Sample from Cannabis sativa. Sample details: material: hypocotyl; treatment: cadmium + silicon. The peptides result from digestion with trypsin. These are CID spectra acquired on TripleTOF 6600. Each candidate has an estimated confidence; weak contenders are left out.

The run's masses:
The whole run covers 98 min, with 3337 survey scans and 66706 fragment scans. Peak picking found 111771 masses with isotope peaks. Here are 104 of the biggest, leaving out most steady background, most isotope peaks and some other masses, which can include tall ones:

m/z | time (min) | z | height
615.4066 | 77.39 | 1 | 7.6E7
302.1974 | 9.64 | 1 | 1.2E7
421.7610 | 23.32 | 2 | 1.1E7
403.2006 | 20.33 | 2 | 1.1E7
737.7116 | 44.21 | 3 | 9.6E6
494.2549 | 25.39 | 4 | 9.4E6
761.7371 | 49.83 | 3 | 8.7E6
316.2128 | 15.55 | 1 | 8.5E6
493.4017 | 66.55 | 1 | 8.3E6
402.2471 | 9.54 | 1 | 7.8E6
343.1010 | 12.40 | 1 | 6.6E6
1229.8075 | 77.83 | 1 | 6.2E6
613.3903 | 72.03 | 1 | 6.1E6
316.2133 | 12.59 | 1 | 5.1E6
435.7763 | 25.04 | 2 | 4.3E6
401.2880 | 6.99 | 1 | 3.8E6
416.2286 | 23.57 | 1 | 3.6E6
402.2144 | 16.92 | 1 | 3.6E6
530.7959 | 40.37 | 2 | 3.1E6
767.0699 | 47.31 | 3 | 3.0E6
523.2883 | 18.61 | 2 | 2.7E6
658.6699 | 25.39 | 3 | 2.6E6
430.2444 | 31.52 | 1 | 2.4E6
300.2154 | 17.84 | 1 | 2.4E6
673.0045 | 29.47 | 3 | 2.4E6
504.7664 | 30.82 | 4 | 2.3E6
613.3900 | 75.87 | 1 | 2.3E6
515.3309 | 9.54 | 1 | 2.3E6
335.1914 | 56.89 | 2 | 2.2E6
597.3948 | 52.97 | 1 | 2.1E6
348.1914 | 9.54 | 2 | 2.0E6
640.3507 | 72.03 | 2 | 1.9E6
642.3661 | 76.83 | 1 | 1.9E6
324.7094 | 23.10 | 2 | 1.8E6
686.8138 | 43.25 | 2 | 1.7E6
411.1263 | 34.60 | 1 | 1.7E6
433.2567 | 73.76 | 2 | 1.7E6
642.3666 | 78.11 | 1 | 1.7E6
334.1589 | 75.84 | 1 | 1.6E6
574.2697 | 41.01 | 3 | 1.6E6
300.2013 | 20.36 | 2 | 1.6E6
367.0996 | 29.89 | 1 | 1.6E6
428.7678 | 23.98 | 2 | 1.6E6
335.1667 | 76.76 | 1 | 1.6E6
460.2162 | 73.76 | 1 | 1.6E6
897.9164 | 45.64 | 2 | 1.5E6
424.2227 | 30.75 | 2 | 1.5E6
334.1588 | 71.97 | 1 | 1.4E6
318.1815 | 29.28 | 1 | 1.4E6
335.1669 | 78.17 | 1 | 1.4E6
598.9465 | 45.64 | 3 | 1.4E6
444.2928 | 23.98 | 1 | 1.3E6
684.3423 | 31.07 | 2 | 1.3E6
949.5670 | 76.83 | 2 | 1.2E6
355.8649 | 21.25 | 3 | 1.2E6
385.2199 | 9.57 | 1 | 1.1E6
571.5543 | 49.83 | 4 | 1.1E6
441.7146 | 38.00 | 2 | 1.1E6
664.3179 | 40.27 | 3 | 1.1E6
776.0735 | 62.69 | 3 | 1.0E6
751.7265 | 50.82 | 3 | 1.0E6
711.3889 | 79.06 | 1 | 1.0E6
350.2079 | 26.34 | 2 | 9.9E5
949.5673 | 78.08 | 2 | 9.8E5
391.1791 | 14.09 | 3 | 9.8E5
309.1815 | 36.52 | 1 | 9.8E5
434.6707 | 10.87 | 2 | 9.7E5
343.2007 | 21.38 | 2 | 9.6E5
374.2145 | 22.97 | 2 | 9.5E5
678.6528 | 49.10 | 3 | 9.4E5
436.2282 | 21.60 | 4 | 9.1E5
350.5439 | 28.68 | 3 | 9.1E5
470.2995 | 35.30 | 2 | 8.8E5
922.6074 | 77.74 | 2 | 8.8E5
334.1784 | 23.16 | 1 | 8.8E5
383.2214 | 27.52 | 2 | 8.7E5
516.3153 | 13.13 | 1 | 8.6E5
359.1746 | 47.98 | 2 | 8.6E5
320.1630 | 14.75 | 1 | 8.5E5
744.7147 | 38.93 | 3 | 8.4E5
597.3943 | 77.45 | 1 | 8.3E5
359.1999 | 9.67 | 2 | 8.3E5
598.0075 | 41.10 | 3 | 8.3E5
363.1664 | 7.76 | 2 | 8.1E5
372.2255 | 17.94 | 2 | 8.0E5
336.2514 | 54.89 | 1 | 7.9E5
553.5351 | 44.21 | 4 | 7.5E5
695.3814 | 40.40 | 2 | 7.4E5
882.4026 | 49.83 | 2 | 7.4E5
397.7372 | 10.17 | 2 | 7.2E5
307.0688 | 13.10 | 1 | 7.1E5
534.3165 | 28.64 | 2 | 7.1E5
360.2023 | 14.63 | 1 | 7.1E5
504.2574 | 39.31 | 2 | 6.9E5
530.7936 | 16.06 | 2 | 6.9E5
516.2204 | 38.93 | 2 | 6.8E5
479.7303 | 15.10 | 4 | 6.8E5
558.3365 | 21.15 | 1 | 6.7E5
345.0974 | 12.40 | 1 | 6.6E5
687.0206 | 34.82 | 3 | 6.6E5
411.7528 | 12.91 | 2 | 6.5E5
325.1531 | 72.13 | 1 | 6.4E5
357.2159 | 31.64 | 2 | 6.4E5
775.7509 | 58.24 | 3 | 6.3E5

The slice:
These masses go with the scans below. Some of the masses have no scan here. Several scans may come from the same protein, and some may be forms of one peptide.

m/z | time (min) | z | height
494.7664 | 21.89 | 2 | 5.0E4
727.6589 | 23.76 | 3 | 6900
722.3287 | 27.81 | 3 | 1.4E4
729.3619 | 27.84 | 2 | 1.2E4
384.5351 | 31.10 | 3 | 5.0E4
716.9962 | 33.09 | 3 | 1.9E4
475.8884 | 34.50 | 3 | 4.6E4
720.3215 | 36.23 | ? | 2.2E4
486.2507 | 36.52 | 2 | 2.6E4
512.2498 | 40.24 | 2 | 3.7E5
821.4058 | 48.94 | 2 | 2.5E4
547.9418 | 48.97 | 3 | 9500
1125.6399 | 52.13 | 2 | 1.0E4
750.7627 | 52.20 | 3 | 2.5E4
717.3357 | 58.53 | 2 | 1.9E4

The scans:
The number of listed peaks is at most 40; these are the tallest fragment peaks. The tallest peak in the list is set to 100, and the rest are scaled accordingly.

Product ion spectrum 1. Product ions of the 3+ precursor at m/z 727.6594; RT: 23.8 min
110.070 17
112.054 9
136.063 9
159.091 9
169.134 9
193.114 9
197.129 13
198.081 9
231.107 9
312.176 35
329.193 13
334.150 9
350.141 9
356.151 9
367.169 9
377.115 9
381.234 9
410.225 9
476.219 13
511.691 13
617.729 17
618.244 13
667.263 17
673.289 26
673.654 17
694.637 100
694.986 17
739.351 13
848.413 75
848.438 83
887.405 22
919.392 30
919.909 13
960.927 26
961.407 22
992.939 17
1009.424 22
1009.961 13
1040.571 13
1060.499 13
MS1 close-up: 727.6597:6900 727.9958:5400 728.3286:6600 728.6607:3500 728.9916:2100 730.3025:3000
Peak labels: 329.19 y3, 848.44 y8, 1060.50 y10, 739.35 y13++, 919.39 y16++, 992.94 y17++, 694.64 y18+++, 197.13 b2, 667.26 b11++, 887.41 y16-CH4SO++, 960.93 y17-CH4SO++, 169.13 a2, 377.12 internal-M(ox)DN
What it could be: {"VPM(ox)DNMNM(ox)RPDPTTGYPGR": 0.70, "VPMDNM(ox)NM(ox)RPDPTTGYPGR": 0.15, "VPM(ox)DNM(ox)NMRPDPTTGYPGR": 0.05}
Too few site-determining ions to place the modification firmly.
From: Fibronectin type III-like domain-containing protein (A0A803Q8X3)

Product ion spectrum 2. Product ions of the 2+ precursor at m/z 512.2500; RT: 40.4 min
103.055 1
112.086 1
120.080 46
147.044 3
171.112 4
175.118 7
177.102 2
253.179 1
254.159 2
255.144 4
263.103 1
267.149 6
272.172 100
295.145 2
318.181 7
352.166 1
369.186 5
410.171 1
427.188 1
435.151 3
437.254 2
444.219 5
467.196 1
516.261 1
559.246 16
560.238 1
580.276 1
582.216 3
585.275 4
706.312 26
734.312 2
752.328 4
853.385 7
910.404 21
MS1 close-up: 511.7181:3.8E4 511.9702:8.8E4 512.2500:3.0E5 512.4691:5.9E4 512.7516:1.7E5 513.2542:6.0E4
Peak labels: 175.12 y1, 272.17 y2, 444.22 y4, 559.25 y5, 706.31 y6, 853.39 y7, 427.19 y7++, 910.40 y8, 171.11 b2, 318.18 b3, 580.28 b5, 752.33 b7, 254.16 y2-H2O, 255.14 y2-NH3, 369.19 y3-H2O, 734.31 b7-H2O, 263.10 internal-FD, 267.15 internal-FF-CO, 295.15 internal-FF, 352.17 internal-GFF, 410.17 internal-FFD, 435.15 internal-FDGD, 112.09 imm(R-NH3), 120.08 imm(F)
What it could be: {"LGFFDGDPR": 0.99}
From: Fibronectin type III-like domain-containing protein (A0A803Q8X3)

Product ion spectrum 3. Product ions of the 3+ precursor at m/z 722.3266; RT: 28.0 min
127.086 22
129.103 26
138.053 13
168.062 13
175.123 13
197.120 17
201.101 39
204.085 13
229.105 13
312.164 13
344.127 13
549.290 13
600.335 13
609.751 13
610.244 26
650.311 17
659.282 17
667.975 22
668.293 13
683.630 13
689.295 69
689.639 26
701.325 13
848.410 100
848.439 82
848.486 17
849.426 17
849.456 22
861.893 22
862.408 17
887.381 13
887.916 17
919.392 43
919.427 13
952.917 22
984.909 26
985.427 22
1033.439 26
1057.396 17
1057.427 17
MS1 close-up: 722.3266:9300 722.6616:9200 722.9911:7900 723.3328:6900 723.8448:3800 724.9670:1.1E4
Peak labels: 848.44 y8, 861.89 y15++, 919.39 y16++, 984.91 y17++, 1033.44 y18++, 659.28 b11++, 312.16 y3-NH3, 952.92 y17-CH4SO++, 344.13 internal-PMD
What it could be: {"VPMDNM(ox)NMRPDPTTGYPGR": 0.50, "VPMDNMNM(ox)RPDPTTGYPGR": 0.40}
Too few site-determining ions to place the modification firmly.
From: Fibronectin type III-like domain-containing protein (A0A803Q8X3)

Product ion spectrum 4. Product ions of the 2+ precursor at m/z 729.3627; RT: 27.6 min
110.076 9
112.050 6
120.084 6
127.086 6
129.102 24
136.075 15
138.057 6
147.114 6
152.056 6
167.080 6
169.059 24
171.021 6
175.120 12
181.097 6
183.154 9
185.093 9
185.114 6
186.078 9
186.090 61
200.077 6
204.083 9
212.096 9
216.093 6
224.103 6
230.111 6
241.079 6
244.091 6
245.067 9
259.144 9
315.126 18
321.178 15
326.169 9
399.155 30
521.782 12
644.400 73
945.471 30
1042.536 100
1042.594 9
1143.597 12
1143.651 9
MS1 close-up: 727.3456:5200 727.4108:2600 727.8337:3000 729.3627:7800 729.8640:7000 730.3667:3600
Peak labels: 147.11 y1, 321.18 y3, 644.40 y6, 945.47 y9, 1042.54 y10, 521.78 y10++, 1143.60 y11, 186.09 b2, 315.13 b3, 129.10 y1-H2O, 169.06 b2-NH3, 399.16 b4-NH3, 326.17 internal-DPL
What it could be: {"GQETPGEDPLLSSK": 0.99}
From: Fibronectin type III-like domain-containing protein (A0A803Q8X3)

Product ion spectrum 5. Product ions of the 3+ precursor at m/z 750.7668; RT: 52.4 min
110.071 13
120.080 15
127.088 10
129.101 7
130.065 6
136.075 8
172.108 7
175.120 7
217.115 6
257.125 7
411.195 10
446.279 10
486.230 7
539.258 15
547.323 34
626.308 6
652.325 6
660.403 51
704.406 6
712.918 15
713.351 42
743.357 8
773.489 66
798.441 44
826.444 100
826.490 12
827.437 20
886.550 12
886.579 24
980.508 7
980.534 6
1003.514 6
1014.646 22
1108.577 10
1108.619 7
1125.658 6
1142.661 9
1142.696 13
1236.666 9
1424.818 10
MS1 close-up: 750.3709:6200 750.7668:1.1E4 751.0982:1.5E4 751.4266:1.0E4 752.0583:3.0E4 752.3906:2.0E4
Peak labels: 175.12 y1, 446.28 y4, 547.32 y5, 660.40 y6, 773.49 y7, 886.58 y8, 1014.65 y9, 1142.70 y10, 1424.82 y13, 712.92 y13++, 826.49 y15++, 486.23 b4, 713.35 b6, 826.44 b7, 980.51 b9, 1108.58 b10, 1125.66 y10-NH3, 704.41 y13-NH3++, 257.13 internal-QQ, 539.26 internal-PGQQQ
What it could be: {"DRVDLNLPGQQQLLITTVAR": 0.99}
From: Fibronectin type III-like domain-containing protein (A0A803Q8X3)

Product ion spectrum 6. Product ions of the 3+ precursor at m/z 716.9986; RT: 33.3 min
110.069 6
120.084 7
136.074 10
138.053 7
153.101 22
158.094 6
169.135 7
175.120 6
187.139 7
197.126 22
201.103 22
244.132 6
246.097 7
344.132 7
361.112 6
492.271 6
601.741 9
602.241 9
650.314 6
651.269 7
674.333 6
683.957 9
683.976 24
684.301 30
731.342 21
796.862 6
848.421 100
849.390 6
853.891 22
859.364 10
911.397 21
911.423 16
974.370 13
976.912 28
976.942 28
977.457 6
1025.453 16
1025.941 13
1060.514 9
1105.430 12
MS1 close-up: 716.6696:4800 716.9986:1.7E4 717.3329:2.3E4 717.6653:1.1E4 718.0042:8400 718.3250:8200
Peak labels: 175.12 y1, 650.31 y6, 848.42 y8, 1060.51 y10, 674.33 y12++, 731.34 y13++, 796.86 y14++, 853.89 y15++, 911.40 y16++, 976.91 y17++, 1025.45 y18++, 197.13 b2, 651.27 b11++, 158.09 y1-NH3, 169.14 a2, 361.11 internal-MDN, 136.07 imm(Y)
What it could be: {"VPMDNMNMRPDPTTGYPGR": 0.99}
From: Fibronectin type III-like domain-containing protein (A0A803Q8X3)

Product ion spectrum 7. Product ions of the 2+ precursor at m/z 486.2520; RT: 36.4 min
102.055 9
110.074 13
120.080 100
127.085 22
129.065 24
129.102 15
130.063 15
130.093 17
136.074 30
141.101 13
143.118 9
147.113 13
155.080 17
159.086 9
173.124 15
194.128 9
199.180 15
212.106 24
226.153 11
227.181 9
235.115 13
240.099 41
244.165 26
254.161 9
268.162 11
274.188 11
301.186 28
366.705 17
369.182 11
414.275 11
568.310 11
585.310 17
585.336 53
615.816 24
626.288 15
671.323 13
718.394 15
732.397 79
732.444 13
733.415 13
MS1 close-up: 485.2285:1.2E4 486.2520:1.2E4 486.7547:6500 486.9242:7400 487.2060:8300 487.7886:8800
Peak labels: 147.11 y1, 244.17 y2, 301.19 y3, 414.28 y4, 585.34 y6, 732.40 y7, 366.71 y7++, 240.10 b2, 671.32 b6, 129.10 y1-H2O, 568.31 y6-NH3, 212.11 a2, 127.09 internal-GP-CO, 155.08 internal-GP, 120.08 imm(F)
What it could be: {"(pyro)-QQFGNLGPK": 0.99}
From: Fibronectin type III-like domain-containing protein (A0A803Q8X3)

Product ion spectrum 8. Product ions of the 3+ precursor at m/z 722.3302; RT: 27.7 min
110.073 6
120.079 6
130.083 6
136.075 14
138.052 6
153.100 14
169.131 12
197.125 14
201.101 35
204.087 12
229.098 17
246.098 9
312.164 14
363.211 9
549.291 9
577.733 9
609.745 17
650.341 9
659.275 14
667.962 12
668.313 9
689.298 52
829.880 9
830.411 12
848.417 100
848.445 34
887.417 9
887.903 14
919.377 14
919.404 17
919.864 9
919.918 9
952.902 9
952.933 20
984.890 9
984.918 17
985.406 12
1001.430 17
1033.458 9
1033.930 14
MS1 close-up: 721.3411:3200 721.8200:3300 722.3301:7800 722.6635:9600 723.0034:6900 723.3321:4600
Peak labels: 848.42 y8, 919.40 y16++, 984.92 y17++, 1033.46 y18++, 689.30 y18+++, 197.13 b2, 659.28 b11++, 312.16 y3-NH3, 830.41 y8-H2O, 169.13 a2, 136.08 imm(Y)
What it could be: {"VPMDNM(ox)NMRPDPTTGYPGR": 0.30, "VPMDNMNM(ox)RPDPTTGYPGR": 0.25, "another sequence or form": 0.45}
Too few site-determining ions to place the modification firmly.
From: Fibronectin type III-like domain-containing protein (A0A803Q8X3), if the peptide is right

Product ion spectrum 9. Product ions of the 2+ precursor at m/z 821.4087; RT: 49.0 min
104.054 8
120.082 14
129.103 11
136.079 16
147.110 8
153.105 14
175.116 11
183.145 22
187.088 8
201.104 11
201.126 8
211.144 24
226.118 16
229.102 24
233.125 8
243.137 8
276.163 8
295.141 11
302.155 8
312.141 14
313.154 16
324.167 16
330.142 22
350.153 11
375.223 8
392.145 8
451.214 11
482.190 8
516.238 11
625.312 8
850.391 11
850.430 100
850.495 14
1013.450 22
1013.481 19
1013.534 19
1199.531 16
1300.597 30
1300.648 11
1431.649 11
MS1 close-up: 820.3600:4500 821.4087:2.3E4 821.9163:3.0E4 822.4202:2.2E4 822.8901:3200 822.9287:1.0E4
Peak labels: 147.11 y1, 375.22 y3, 625.31 y5, 850.43 y7, 1013.48 y8, 1300.60 y10, 1431.65 y11, 211.14 b2, 324.17 b3-H2O, 183.15 a2, 330.14 internal-PMT, 104.05 imm(M)
What it could be: {"LPMTWYPQSYVEK": 0.99}
From: Fibronectin type III-like domain-containing protein (A0A803Q8X3)

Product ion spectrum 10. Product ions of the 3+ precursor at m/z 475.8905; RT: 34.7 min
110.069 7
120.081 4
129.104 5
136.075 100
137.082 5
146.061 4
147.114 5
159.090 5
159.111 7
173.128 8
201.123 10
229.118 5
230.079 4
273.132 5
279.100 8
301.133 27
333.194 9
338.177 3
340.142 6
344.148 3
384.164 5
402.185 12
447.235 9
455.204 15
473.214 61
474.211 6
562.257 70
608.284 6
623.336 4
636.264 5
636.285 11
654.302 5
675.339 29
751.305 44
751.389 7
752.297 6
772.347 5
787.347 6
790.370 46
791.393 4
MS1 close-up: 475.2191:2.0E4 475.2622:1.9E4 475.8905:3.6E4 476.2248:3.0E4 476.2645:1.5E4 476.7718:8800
Peak labels: 147.11 y1, 333.19 y2, 447.24 y3, 562.26 y4, 675.34 y5, 338.18 y5++, 790.37 y6, 301.13 b2, 402.19 b3, 473.21 b4, 636.29 b5, 751.31 b6, 129.10 y1-H2O, 772.35 y6-H2O, 384.16 b3-H2O, 455.20 b4-H2O, 273.13 a2, 608.28 a5, 201.12 internal-DL-CO, 229.12 internal-DL, 230.08 internal-DN, 110.07 imm(H), 136.08 imm(Y), 159.09 imm(W)
What it could be: {"HYTAYDLDNWK": 0.99}
From: Fibronectin type III-like domain-containing protein (A0A803Q8X3)

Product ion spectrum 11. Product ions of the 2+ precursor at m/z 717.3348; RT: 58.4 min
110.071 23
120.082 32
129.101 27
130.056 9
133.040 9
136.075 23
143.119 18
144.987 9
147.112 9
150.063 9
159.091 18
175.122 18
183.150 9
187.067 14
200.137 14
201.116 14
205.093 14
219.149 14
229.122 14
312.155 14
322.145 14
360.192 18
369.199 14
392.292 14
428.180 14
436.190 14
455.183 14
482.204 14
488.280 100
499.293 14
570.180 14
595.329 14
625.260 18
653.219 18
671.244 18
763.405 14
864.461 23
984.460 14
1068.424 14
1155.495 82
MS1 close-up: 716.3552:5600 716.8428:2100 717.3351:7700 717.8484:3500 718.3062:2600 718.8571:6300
Peak labels: 147.11 y1, 488.28 y4, 763.41 y6, 864.46 y7, 455.18 b4, 671.24 b6, 129.10 y1-H2O, 322.15 b3-H2O, 312.16 a3, 120.08 imm(F)
What it could be: {"(pyro)-QDLDDTFQPPFK": 0.90}
From: Fibronectin type III-like domain-containing protein (A0A803Q8X3)

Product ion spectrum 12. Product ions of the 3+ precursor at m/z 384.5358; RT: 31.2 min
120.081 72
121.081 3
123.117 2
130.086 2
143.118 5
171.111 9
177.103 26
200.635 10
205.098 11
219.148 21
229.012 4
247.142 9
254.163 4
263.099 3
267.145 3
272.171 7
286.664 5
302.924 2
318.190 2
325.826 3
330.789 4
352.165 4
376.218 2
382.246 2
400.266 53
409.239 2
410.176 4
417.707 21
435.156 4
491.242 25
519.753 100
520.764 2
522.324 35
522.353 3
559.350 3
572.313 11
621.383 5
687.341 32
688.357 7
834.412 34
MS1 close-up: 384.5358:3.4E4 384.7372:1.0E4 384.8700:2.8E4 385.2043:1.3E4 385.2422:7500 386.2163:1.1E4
Relative to scan 2, this peptide measures about 128.10 Da heavier. Recurring here: scan 2's b2. Shifted by that mass, divided by the ion's charge: that scan's y2 to 400.27 (y3 here), y4 to 572.31 (y5 here), y5 to 687.34 (y6 here), y6 to 834.41 (y7 here), y7++ to 491.24 (y8++ here).
Peak labels: 400.27 y3, 200.64 y3++, 572.31 y5, 286.66 y5++, 687.34 y6, 834.41 y7, 417.71 y7++, 491.24 y8++, 519.75 y9++, 171.11 b2, 130.09 y1-NH3, 143.12 a2, 177.10 internal-GF-CO, 205.10 internal-GF, 254.16 internal-PR, 263.10 internal-FD, 352.17 internal-GFF, 120.08 imm(F)
What it could be: {"LGFFDGDPRK": 0.99}
From: Fibronectin type III-like domain-containing protein (A0A803Q8X3)

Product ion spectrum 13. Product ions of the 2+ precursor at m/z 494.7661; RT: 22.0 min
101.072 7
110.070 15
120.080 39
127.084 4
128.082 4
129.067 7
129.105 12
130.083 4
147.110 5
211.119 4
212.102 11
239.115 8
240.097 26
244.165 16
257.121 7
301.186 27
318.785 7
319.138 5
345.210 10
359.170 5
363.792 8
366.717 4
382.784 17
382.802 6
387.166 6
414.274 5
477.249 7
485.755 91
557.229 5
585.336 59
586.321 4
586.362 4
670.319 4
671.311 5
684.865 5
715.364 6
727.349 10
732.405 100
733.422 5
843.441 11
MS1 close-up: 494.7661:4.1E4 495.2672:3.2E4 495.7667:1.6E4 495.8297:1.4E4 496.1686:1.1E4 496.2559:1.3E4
Relative to scan 7, this peptide measures about 17.03 Da heavier. Shared peaks include scan 7's y1, y2, y3, y4, y6 and y7. Moved by the same mass: scan 7's b2 to 257.12.
Peak labels: 147.11 y1, 244.17 y2, 301.19 y3, 414.27 y4, 585.34 y6, 732.41 y7, 257.12 b2, 715.36 y7-NH3, 843.44 y8-NH3, 239.12 b2-H2O, 240.10 b2-NH3, 387.17 b3-NH3, 670.32 b6-H2O, 671.31 b6-NH3, 727.35 b7-H2O, 101.07 a1, 485.76 precursor-H2O++, 319.14 internal-FGN, 120.08 imm(F)
What it could be: {"QQFGNLGPK": 0.99}
From: Fibronectin type III-like domain-containing protein (A0A803Q8X3)

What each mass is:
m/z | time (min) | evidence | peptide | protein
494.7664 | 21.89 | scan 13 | QQFGNLGPK | Fibronectin type III-like domain-containing protein (A0A803Q8X3)
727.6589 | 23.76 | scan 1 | VPM(ox)DNMNM(ox)RPDPTTGYPGR (site uncertain) | Fibronectin type III-like domain-containing protein (A0A803Q8X3)
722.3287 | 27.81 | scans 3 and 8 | VPMDNM(ox)NMRPDPTTGYPGR (site uncertain) | Fibronectin type III-like domain-containing protein (A0A803Q8X3)
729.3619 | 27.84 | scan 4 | GQETPGEDPLLSSK | Fibronectin type III-like domain-containing protein (A0A803Q8X3)
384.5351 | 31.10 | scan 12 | LGFFDGDPRK | Fibronectin type III-like domain-containing protein (A0A803Q8X3)
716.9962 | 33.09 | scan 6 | VPMDNMNMRPDPTTGYPGR | Fibronectin type III-like domain-containing protein (A0A803Q8X3)
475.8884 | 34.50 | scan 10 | HYTAYDLDNWK | Fibronectin type III-like domain-containing protein (A0A803Q8X3)
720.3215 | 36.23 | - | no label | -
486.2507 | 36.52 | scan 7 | (pyro)-QQFGNLGPK | Fibronectin type III-like domain-containing protein (A0A803Q8X3)
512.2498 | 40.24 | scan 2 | LGFFDGDPR | Fibronectin type III-like domain-containing protein (A0A803Q8X3)
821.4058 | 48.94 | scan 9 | LPMTWYPQSYVEK | Fibronectin type III-like domain-containing protein (A0A803Q8X3)
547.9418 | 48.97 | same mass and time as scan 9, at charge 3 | LPMTWYPQSYVEK | Fibronectin type III-like domain-containing protein (A0A803Q8X3)
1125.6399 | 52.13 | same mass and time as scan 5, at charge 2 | DRVDLNLPGQQQLLITTVAR | Fibronectin type III-like domain-containing protein (A0A803Q8X3)
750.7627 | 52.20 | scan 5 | DRVDLNLPGQQQLLITTVAR | Fibronectin type III-like domain-containing protein (A0A803Q8X3)
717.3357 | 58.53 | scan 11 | (pyro)-QDLDDTFQPPFK | Fibronectin type III-like domain-containing protein (A0A803Q8X3)

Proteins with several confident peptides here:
- Scans 1, 2, 3, 4, 5, 6, 7, 9, 10, 11, 12 and 13: 9 peptides of Fibronectin type III-like domain-containing protein (A0A803Q8X3). These scans cover residues 170-183, 211-221, 235-246, 362-380, 501-520 and 578-609 of its 766 residues. Scan 8 may belong here too.